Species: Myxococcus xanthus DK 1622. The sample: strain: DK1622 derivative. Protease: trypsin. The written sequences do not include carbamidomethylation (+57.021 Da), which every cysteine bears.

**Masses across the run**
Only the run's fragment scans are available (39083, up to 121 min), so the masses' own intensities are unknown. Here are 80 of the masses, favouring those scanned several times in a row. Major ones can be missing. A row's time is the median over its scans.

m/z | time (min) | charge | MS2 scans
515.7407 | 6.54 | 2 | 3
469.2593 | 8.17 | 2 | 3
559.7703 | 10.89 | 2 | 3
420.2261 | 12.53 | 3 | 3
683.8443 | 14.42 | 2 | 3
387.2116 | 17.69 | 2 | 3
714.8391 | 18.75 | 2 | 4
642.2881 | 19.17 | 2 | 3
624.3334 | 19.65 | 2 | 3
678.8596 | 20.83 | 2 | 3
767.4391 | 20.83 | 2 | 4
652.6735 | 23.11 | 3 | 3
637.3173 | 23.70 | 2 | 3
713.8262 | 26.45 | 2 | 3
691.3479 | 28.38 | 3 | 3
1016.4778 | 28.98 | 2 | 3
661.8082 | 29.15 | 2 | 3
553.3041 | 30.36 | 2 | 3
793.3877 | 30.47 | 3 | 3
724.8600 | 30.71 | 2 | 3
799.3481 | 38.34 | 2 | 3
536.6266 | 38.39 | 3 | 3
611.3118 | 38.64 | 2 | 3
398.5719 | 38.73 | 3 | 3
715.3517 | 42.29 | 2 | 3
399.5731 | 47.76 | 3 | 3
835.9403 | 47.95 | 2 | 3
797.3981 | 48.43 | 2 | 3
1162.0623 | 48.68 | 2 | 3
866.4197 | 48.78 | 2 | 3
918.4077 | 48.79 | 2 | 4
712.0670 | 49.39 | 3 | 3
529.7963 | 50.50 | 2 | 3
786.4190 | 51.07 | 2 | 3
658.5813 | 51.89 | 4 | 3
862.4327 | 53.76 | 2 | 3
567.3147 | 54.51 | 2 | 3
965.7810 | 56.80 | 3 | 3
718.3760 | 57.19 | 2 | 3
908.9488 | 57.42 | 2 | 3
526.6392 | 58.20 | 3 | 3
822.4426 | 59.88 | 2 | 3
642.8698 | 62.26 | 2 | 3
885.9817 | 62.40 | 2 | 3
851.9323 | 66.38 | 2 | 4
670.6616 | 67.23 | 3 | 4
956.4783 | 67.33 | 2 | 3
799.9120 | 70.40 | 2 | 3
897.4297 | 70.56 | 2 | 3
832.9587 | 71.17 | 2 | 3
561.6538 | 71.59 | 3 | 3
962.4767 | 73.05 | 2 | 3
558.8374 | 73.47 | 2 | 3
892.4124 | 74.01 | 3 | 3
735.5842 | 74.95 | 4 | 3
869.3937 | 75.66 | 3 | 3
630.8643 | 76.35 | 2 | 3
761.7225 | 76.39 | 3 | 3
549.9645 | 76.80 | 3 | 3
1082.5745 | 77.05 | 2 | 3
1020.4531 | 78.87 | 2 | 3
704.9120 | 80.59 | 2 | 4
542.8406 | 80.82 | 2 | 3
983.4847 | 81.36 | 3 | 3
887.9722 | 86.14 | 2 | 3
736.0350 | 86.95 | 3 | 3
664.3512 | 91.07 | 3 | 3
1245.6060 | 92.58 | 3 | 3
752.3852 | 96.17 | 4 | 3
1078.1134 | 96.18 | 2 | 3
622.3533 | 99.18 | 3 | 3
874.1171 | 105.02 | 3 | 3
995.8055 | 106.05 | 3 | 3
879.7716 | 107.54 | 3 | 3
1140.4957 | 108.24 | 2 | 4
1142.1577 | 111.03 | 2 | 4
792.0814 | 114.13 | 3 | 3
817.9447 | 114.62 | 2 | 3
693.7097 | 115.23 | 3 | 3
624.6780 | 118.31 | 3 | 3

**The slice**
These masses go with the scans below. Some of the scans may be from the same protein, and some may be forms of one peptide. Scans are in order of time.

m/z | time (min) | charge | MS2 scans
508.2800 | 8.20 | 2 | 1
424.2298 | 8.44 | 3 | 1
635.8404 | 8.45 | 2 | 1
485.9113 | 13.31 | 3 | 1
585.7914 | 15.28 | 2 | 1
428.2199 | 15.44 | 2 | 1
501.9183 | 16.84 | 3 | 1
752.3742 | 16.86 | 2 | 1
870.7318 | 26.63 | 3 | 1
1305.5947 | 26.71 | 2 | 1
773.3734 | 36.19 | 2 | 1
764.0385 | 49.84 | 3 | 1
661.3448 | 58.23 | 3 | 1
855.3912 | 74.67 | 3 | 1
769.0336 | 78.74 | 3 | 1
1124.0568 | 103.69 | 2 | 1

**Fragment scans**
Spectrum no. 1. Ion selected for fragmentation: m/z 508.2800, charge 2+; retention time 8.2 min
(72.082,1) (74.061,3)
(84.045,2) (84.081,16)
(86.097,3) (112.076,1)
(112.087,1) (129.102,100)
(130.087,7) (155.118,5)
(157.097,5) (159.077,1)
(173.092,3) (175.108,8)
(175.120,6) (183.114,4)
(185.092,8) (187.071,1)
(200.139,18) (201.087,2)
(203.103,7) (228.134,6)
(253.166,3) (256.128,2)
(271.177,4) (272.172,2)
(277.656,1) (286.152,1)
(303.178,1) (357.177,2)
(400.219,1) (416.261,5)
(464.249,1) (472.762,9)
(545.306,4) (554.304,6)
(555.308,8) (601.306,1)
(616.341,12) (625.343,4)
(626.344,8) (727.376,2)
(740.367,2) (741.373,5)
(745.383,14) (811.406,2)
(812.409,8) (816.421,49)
Plausible peptides:
- AKAEAELQR [confident]
Matched peaks:
imm E-H2O: 84.045
imm K-NH3: 84.081
imm L/I: 86.097
imm R-NH3: 112.087
y1: 175.120
b2-NH3: 183.114
b2: 200.139
b3-H2O: 253.166
b3: 271.177
y2-NH3: 286.152
y2: 303.178
b4: 400.219
y3: 416.261
y8-NH3^2+: 464.249
y8^2+: 472.762
y4: 545.306
y5: 616.341
y6-H2O: 727.376
y6: 745.383
y7: 816.421
Likely also present: TTADAPANPR, charge 2, m/z 507.25; its peaks: b2 203.103, y2 272.172, y5 554.304, y6 625.343, y7 740.367, y8 811.406

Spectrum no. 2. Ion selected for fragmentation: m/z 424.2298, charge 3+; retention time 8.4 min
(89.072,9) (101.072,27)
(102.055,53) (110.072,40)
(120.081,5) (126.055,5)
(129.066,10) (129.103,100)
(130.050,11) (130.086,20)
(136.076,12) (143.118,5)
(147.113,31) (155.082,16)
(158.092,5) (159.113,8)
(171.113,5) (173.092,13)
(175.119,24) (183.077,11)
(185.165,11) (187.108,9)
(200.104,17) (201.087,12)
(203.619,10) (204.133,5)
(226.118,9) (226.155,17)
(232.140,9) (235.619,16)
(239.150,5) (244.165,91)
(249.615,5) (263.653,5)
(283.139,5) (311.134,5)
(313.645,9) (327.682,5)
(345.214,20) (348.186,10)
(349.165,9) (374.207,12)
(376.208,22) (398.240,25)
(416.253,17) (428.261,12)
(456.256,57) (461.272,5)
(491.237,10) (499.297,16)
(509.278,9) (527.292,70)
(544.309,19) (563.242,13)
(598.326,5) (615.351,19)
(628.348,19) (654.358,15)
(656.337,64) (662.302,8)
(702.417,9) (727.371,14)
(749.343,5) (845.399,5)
Plausible peptides:
- VRAEAEAQATPK [confident]
Matched peaks:
imm Q: 101.072
imm E: 102.055
y1-H2O: 129.103
y1-NH3: 130.086
y1: 147.113
int(AT-H2O): 155.082
int(AT): 173.092
int(AE-H2O): 183.077
int(AQ): 200.104
int(AE): 201.087
y2-H2O: 226.155
b2-NH3: 239.150
y2: 244.165
y5-H2O^2+: 263.653
y3: 345.214
y4-H2O: 398.240
y4: 416.253
a4: 428.261
b4: 456.256
a5: 499.297
b5-H2O: 509.278
b5: 527.292
y5: 544.309
y6-NH3: 598.326
y6: 615.351
b6: 656.337
b7: 727.371

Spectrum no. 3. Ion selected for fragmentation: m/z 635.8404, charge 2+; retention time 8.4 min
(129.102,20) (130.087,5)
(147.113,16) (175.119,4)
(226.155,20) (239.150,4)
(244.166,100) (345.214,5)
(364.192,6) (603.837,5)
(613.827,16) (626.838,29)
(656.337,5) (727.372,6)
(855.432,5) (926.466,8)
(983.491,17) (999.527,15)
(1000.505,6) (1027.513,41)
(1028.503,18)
Same neutral mass as scan 2, at another charge and at about the same time. The peaks in common include that scan's b6, b7, y1, y2 and y3.
Plausible peptides:
- VRAEAEAQATPK [confident]
Matched peaks:
y1-H2O: 129.102
y1-NH3: 130.087
y1: 147.113
y2-H2O: 226.155
b2-NH3: 239.150
y2: 244.166
y3: 345.214
b7^2+: 364.192
prec-H2O^2+: 626.838
b6: 656.337
b7: 727.372
b8: 855.432
b9: 926.466
a10: 999.527
b10: 1027.513

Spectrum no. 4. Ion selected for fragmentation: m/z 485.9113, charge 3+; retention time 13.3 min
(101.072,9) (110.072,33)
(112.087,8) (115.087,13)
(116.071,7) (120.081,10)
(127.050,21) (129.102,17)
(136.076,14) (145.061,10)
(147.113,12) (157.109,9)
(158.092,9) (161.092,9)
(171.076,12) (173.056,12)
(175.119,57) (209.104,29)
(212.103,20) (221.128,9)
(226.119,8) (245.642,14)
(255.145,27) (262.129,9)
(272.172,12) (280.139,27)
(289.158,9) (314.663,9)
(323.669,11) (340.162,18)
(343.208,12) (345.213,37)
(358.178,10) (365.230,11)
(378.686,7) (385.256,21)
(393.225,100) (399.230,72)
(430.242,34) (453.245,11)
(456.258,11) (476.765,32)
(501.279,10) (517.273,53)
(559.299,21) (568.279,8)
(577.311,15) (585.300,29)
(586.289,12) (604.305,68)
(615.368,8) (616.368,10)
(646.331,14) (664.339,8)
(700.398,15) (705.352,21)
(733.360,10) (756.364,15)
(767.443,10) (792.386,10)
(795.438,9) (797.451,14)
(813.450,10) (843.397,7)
Plausible peptides:
- HAALPSSSTSSSAPR [confident]
Matched peaks:
imm H: 110.072
imm R-NH3: 112.087
y1-H2O: 157.109
y1-NH3: 158.092
y1: 175.119
b2: 209.104
b5^2+: 245.642
y2-NH3: 255.145
b3-H2O: 262.129
y2: 272.172
b3: 280.139
b6^2+: 289.158
b7-H2O^2+: 323.669
y3: 343.208
a4: 365.230
b4: 393.225
y4: 430.242
y5: 517.273
b6-H2O: 559.299
b6: 577.311
y6-H2O: 586.289
y6: 604.305
b7-H2O: 646.331
b7: 664.339
y7: 705.352
b8-H2O: 733.360
y8: 792.386
Likely also present: RAVEEPLR, charge 2, m/z 485.28; its peaks: y3 385.256, b4 456.258, b5 585.300, b7 795.438, y7 813.450

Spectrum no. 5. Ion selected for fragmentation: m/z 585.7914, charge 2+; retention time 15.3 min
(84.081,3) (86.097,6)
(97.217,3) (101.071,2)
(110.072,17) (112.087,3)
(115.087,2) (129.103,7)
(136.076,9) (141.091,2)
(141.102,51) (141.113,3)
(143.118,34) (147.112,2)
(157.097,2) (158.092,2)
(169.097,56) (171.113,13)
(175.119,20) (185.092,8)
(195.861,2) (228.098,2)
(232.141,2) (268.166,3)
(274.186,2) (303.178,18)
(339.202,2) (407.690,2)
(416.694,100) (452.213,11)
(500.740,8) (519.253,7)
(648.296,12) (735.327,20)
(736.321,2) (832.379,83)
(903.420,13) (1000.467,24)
Plausible peptides:
- AVPAPSETDGAR [confident]
Matched peaks:
imm R-NH3: 112.087
int(PA-CO): 141.102
a2: 143.118
int(PS-CO): 157.097
y1-NH3: 158.092
int(PA): 169.097
b2: 171.113
y1: 175.119
int(PS): 185.092
b3: 268.166
y3: 303.178
b4: 339.202
y8-H2O^2+: 407.690
y8^2+: 416.694
y9^2+: 452.213
y10^2+: 500.740
y5: 519.253
y6: 648.296
y7: 735.327
y8: 832.379
y9: 903.420
y10: 1000.467

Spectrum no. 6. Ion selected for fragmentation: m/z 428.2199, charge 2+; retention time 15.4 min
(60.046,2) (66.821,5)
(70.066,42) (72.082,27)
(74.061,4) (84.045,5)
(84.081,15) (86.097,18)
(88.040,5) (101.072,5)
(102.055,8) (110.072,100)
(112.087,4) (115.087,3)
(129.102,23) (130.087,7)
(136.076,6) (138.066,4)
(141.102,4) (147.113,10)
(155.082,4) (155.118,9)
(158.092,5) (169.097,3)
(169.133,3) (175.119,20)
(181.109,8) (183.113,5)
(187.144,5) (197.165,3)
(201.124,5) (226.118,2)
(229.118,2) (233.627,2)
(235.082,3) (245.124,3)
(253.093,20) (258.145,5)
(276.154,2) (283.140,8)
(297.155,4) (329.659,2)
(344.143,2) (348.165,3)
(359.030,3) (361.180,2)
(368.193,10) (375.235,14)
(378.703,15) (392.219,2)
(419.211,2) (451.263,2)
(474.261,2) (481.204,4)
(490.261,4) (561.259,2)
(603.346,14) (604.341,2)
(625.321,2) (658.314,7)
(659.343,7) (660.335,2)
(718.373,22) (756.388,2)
Plausible peptides:
- HDLDLSR [confident]
Matched peaks:
imm S: 60.046
imm L/I: 86.097
imm D: 88.040
imm H: 110.072
imm R-NH3: 112.087
y1-NH3: 158.092
y1: 175.119
int(LS-H2O): 183.113
int(LS): 201.124
int(DL): 229.118
b2-H2O: 235.082
y2-NH3: 245.124
b2: 253.093
int(DLD): 344.143
b3-H2O: 348.165
y3: 375.235
prec-H2O^2+: 419.211
b4: 481.204
y4: 490.261
y5: 603.346
y6: 718.373

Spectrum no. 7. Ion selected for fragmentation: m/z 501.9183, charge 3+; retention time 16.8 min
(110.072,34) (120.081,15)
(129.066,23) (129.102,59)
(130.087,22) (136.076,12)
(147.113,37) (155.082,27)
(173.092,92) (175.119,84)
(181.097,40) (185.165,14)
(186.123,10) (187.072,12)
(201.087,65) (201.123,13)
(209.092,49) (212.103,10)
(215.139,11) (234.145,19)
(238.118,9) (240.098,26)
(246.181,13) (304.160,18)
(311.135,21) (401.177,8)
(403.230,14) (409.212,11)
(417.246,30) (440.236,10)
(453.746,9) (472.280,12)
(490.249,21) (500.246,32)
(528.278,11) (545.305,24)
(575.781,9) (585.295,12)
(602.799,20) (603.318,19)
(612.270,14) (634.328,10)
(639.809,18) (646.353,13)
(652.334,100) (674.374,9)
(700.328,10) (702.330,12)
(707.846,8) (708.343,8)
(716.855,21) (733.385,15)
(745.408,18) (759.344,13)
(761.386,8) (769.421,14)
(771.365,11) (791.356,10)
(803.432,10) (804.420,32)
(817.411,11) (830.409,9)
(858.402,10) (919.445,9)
Plausible peptides:
- AEVERN[+0.9840]ASTQLER [confident]
Matched peaks:
a2: 173.092
y1: 175.119
int(N[+0.9840]A): 187.072
b2: 201.087
y2: 304.160
int(ERN[+0.9840]): 401.177
y3: 417.246
int(VERN[+0.9840]): 500.246
y4-NH3: 528.278
y4: 545.305
b5: 585.295
y10^2+: 602.799
y5: 646.353
y11^2+: 652.334
b6: 700.328
y12-H2O^2+: 707.846
y12-NH3^2+: 708.343
y12^2+: 716.855
y6: 733.385
b7: 771.365
y7: 804.420
b8: 858.402
y8: 919.445

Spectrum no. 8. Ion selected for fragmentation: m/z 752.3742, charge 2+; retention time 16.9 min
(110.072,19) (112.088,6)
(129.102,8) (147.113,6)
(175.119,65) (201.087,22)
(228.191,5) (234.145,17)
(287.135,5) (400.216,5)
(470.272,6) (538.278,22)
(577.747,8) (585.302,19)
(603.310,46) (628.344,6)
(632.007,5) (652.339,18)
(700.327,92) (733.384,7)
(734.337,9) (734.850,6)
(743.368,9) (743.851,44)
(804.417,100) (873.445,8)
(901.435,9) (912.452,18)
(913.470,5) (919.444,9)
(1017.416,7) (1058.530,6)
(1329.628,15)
Same neutral mass as scan 7, in a different charge state and at about the same time. Recurring here: that scan's b2, b5, b6, y1, y6, y7, y8 and y11^2+.
Plausible peptides:
- AEVERN[+0.9840]ASTQLER [confident]
Matched peaks:
imm R-NH3: 112.088
y1: 175.119
b2: 201.087
y2-NH3: 287.135
y3-NH3: 400.216
y9^2+: 538.278
b5: 585.302
y5-H2O: 628.344
y11^2+: 652.339
b6: 700.327
y6: 733.384
prec-H2O^2+: 743.368
y7: 804.417
y8-H2O: 901.435
y8: 919.444
y9-NH3: 1058.530
b12: 1329.628

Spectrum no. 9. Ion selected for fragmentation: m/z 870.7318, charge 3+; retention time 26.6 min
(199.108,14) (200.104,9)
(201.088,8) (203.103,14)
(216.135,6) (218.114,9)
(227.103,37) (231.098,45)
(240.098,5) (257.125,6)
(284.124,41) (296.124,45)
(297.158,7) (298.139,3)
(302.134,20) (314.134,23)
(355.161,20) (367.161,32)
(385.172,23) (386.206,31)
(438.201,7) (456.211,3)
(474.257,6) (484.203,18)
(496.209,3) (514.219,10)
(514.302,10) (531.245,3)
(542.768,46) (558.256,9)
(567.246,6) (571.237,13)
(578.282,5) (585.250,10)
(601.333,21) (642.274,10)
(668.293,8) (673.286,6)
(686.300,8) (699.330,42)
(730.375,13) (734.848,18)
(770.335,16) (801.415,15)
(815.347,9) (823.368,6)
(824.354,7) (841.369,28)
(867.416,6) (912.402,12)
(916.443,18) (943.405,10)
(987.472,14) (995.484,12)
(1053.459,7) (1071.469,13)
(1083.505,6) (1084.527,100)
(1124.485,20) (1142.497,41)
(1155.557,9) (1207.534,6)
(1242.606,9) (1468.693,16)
Plausible peptides:
- TEAPADTEQQAPESAPADAESKPAQA [confident]
Matched peaks:
int(PE-CO): 199.108
y2-H2O: 200.104
y2-NH3: 201.088
a2: 203.103
int(SK): 216.135
y2: 218.114
int(PE): 227.103
b2: 231.098
int(QQ): 257.125
b3-H2O: 284.124
int(PES-H2O): 296.124
int(QAP): 297.158
int(EAP): 298.139
b3: 302.134
int(PES): 314.134
int(APAD): 355.161
int(PADT): 385.172
y4: 386.206
int(PADAE): 484.203
int(PADTE): 514.219
y5: 514.302
y11^2+: 542.768
b6-H2O: 567.246
int(PADAES): 571.237
y12^2+: 578.282
b6: 585.250
y6: 601.333
int(PADTEQ): 642.274
b7-H2O: 668.293
b7: 686.300
y7: 730.375
y15^2+: 734.848
y8: 801.415
b8: 815.347
y9: 916.443
b9: 943.405
y10: 987.472
b10-H2O: 1053.459
b10: 1071.469
y11: 1084.527
b11-H2O: 1124.485
b11: 1142.497
y12: 1155.557
y13: 1242.606
y15: 1468.693

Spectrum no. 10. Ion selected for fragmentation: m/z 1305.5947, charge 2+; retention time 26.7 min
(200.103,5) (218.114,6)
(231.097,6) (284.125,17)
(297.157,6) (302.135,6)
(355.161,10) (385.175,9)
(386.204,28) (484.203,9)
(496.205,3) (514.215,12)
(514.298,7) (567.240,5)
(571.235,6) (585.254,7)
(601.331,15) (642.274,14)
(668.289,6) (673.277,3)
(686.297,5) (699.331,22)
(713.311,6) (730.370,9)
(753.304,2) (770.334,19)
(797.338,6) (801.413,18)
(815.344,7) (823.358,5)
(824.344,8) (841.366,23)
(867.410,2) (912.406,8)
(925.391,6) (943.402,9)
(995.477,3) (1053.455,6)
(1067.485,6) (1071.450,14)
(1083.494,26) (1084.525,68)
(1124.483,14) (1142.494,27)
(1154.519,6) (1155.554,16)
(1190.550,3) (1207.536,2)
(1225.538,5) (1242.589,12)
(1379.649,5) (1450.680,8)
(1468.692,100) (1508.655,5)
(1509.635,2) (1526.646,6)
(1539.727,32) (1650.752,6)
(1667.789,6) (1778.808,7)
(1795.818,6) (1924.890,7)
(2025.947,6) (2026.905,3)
Same neutral mass as scan 9, in a different charge state and at about the same time. The peaks in common include that scan's y5, y6, y7, y8, y11, y12, y13 and y15.
Plausible peptides:
- TEAPADTEQQAPESAPADAESKPAQA [probable]
Matched peaks:
y2-H2O: 200.103
y2: 218.114
b2: 231.097
b3-H2O: 284.125
int(QAP): 297.157
b3: 302.135
int(APAD): 355.161
y4: 386.204
int(PADAE): 484.203
int(PADTE): 514.215
y5: 514.298
b6-H2O: 567.240
int(PADAES): 571.235
b6: 585.254
y6: 601.331
int(PADTEQ): 642.274
b7-H2O: 668.289
b7: 686.297
y7: 730.370
b8-H2O: 797.338
y8: 801.413
b8: 815.344
b9-H2O: 925.391
b9: 943.402
b10-H2O: 1053.455
y11-NH3: 1067.485
b10: 1071.450
y11: 1084.525
b11-H2O: 1124.483
b11: 1142.494
y12: 1155.554
y24^2+: 1190.550
y13: 1242.589
y15-H2O: 1450.680
y15: 1468.692
b15-H2O: 1508.655
b15-NH3: 1509.635
b15: 1526.646
y16: 1539.727
y17-NH3: 1650.752
y17: 1667.789
y18-NH3: 1778.808
y19: 1924.890
y20: 2025.947

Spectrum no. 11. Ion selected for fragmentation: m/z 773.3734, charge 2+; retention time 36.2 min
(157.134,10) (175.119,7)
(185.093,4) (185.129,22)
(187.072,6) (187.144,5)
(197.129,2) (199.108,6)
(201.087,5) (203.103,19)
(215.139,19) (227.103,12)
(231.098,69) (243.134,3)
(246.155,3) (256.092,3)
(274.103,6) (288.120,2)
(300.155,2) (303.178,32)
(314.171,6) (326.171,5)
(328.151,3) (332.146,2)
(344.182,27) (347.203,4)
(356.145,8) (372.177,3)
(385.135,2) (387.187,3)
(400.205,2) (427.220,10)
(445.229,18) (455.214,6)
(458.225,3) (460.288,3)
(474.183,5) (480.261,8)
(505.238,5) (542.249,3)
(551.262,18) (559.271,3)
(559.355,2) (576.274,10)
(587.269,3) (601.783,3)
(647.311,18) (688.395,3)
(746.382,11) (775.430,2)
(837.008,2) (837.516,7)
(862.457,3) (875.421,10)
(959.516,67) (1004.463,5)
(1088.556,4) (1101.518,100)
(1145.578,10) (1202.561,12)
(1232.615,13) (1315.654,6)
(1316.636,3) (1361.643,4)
Plausible peptides:
- TELTPEEVAASDQR [confident]
Matched peaks:
y1: 175.119
int(LT-CO): 187.144
int(LT-H2O): 197.129
int(TP): 199.108
a2: 203.103
int(LT): 215.139
int(PE): 227.103
b2: 231.098
int(EL): 243.134
int(ASD-H2O): 256.092
int(ASD): 274.103
int(EVA): 300.155
y2: 303.178
b3-H2O: 326.171
int(TPE): 328.151
b3: 344.182
int(PEE): 356.145
b4-H2O: 427.220
b4: 445.229
int(PEEV): 455.214
y4: 505.238
y10^2+: 551.262
y5: 576.274
y11^2+: 601.783
y6: 647.311
y7: 746.382
y8: 875.421
y9: 1004.463
y10: 1101.518
y11: 1202.561
y12: 1315.654
Likely also present: IAESGEPSSEVLTAR, charge 2, m/z 773.39; its peaks: b2 185.129, y2 246.155, b3 314.171, y3 347.203, b5 458.225, y4 460.288, y5 559.355, b6 587.269, y6 688.395, y7 775.430, y8 862.457, y9 959.516, y10 1088.556, y11 1145.578, y12 1232.615

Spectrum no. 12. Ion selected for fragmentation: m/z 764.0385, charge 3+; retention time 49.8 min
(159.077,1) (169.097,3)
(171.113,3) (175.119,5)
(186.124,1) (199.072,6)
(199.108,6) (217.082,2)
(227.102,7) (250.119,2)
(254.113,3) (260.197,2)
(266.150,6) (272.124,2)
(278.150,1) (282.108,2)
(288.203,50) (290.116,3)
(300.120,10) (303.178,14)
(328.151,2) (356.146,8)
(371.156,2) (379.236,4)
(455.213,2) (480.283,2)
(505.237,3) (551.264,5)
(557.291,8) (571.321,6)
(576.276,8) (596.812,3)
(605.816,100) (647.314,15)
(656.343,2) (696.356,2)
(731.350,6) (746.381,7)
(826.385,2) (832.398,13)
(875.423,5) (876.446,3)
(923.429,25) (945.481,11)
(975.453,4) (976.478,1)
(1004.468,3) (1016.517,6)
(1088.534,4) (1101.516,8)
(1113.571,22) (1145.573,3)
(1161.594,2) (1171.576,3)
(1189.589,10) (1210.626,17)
Against scan 11, the neutral mass is about 744.36 Da heavier. The peaks in common include scan 11's y4, y5, y6, y7, y8, y9, y10 and y10^2+. Moved by the same mass: that scan's b2 to 975.453 (b9 here), b3 to 1088.534 (b10 here), b4 to 1189.589 (b11 here).
Plausible peptides:
- TGMLADRTELTPEEVAASDQR [confident]
Matched peaks:
b2: 159.077
y1: 175.119
b3: 290.116
y2: 303.178
int(TPE): 328.151
int(PEE): 356.146
int(PEEV): 455.213
y4: 505.237
y10^2+: 551.264
y5: 576.276
y6: 647.314
y7: 746.381
y8: 875.423
b9: 975.453
y9: 1004.468
b10: 1088.534
y10: 1101.516
a11: 1161.594
b11-H2O: 1171.576
b11: 1189.589

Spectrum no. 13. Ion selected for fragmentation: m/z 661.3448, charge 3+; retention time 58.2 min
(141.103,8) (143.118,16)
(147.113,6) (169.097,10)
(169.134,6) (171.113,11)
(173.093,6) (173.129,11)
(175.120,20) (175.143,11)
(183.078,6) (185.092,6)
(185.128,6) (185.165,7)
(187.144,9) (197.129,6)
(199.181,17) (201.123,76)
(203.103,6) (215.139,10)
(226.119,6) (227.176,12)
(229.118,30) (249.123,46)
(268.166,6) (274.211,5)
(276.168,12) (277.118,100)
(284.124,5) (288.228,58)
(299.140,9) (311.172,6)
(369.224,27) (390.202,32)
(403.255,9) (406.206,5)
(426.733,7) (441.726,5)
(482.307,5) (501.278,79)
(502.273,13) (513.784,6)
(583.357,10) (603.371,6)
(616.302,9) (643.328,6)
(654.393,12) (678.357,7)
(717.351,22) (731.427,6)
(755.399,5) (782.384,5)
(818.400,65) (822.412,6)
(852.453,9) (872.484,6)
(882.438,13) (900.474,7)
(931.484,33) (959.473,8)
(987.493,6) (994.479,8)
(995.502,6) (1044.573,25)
Plausible peptides:
- SRPAQAEAALDSMATLPPR [probable]
Matched peaks:
y1: 175.120
y3: 369.224
b8^2+: 406.206
b9^2+: 441.726
y4: 482.307
y5: 583.357
y6: 654.393
b9: 882.438
y9: 987.493

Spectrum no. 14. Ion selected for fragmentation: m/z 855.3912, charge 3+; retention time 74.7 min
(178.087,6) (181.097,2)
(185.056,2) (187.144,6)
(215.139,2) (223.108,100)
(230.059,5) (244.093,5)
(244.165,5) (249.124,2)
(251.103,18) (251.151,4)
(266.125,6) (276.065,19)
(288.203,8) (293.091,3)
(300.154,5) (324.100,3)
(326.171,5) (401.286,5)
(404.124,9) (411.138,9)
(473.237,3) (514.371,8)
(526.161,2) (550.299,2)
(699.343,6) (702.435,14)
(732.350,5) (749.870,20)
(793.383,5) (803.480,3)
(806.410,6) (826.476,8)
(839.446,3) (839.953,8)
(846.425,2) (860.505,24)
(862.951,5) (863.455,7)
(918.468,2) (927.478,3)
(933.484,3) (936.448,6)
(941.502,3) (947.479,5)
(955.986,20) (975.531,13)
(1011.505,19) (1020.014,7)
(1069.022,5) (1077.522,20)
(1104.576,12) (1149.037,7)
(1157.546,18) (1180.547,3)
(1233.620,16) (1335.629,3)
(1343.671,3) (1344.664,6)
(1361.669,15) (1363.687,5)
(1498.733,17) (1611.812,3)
Plausible peptides: no reliable match

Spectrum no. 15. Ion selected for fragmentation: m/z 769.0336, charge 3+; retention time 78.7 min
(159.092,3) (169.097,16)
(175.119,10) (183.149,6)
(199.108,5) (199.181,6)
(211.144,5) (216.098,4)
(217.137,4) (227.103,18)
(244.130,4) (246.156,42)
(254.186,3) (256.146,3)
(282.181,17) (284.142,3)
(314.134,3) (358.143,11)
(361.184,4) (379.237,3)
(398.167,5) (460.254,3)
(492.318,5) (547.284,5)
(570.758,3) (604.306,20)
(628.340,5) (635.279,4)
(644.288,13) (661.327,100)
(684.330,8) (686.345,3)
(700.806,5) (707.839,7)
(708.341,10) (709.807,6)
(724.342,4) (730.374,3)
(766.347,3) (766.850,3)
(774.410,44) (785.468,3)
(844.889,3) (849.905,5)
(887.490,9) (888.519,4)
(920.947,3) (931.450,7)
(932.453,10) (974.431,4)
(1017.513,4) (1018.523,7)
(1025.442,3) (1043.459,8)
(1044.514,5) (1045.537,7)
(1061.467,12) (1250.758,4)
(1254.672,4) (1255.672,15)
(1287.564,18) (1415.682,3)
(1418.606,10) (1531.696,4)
Plausible peptides:
- GPLGDHFYSSPEMLLGGSVDAR [confident]
Matched peaks:
y1: 175.119
int(PL-CO): 183.149
int(PE-CO): 199.108
int(PL): 211.144
int(PE): 227.103
int(GSV): 244.130
y2: 246.156
int(SPE): 314.134
int(PEM): 358.143
y3: 361.184
y4: 460.254
y5: 547.284
b11-H2O^2+: 570.758
y6: 604.306
b12-H2O^2+: 635.279
b12^2+: 644.288
y7: 661.327
b13-H2O^2+: 700.806
b13^2+: 709.807
b7: 724.342
b14^2+: 766.347
b14^2+ M+1: 766.850
y8: 774.410
y9: 887.490
b9: 974.431
b10-H2O: 1043.459
b10: 1061.467
b12: 1287.564
b13: 1418.606
b14: 1531.696

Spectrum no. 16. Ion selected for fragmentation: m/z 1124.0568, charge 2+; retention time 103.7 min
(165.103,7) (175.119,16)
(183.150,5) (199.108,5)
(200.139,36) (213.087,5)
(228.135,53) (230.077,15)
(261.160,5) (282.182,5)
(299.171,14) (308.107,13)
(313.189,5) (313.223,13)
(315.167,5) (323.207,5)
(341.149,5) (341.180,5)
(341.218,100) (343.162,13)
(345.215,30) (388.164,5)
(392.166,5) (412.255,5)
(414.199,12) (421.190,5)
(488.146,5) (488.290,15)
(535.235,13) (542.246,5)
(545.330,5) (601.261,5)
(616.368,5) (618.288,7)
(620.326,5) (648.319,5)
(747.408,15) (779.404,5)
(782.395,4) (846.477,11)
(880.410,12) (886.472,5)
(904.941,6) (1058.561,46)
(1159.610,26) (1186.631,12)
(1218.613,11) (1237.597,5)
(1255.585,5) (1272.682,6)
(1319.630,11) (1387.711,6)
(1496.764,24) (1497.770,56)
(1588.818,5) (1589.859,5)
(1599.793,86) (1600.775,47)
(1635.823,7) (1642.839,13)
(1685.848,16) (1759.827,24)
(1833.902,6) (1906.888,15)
Plausible peptides:
- NLLFCPDDITPDVMASLPTK [confident]
Matched peaks:
int(TP): 199.108
a2: 200.139
int(PD): 213.087
b2: 228.135
int(LF): 261.160
int(FC): 308.107
a3: 313.223
b3-H2O: 323.207
b3: 341.218
y3: 345.215
int(LFC): 421.190
int(CPDD): 488.146
b4: 488.290
int(PDDIT): 542.246
y5: 545.330
y6: 616.368
a5: 620.326
b5: 648.319
y7: 747.408
y8: 846.477
y16^2+: 880.410
y10: 1058.561
y11: 1159.610
y12: 1272.682
y13: 1387.711
y15: 1599.793
y16: 1759.827
y17: 1906.888

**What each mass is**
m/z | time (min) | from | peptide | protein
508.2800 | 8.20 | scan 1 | AKAEAELQR | Membrane protein (Q1D2E0)
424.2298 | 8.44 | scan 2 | VRAEAEAQATPK | Membrane protein (Q1D2E0)
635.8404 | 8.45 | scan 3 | VRAEAEAQATPK | Membrane protein (Q1D2E0)
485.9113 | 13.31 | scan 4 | HAALPSSSTSSSAPR | Membrane protein (Q1D2E0)
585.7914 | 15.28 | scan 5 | AVPAPSETDGAR | Serine/threonine protein kinase (Q1D7I7)
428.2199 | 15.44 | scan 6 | HDLDLSR | Membrane protein (Q1D2E0)
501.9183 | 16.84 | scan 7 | AEVERN[+0.9840]ASTQLER | Membrane protein (Q1D2E0)
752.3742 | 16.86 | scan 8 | AEVERN[+0.9840]ASTQLER | Membrane protein (Q1D2E0)
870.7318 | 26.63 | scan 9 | TEAPADTEQQAPESAPADAESKPAQA | Membrane protein (Q1D2E0)
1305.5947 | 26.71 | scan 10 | TEAPADTEQQAPESAPADAESKPAQA | Membrane protein (Q1D2E0)
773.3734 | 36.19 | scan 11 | TELTPEEVAASDQR | Membrane protein (Q1D2E0)
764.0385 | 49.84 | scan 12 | TGMLADRTELTPEEVAASDQR | Membrane protein (Q1D2E0)
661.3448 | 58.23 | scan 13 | SRPAQAEAALDSMATLPPR | Serine/threonine protein kinase (Q1D7I7)
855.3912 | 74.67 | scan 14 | unlabelled | -
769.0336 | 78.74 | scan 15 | GPLGDHFYSSPEMLLGGSVDAR | Serine/threonine protein kinase (Q1D7I7)
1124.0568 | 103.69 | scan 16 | NLLFCPDDITPDVMASLPTK | Serine/threonine protein kinase (Q1D7I7)

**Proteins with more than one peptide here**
- Scans 1, 2, 3, 4, 6, 7, 8, 9, 10, 11 and 12: 8 peptides of Membrane protein (MXAN_5028, Q1D2E0). These scans cover residues 26-40, 51-59, 103-115, 241-247, 278-298 and 305-342 of its 342 residues.
- Scans 5, 13, 15 and 16: 4 peptides of Serine/threonine protein kinase (MXAN_3183, Q1D7I7). These scans cover residues 58-69, 203-224, 242-261 and 353-371 of its 384 residues.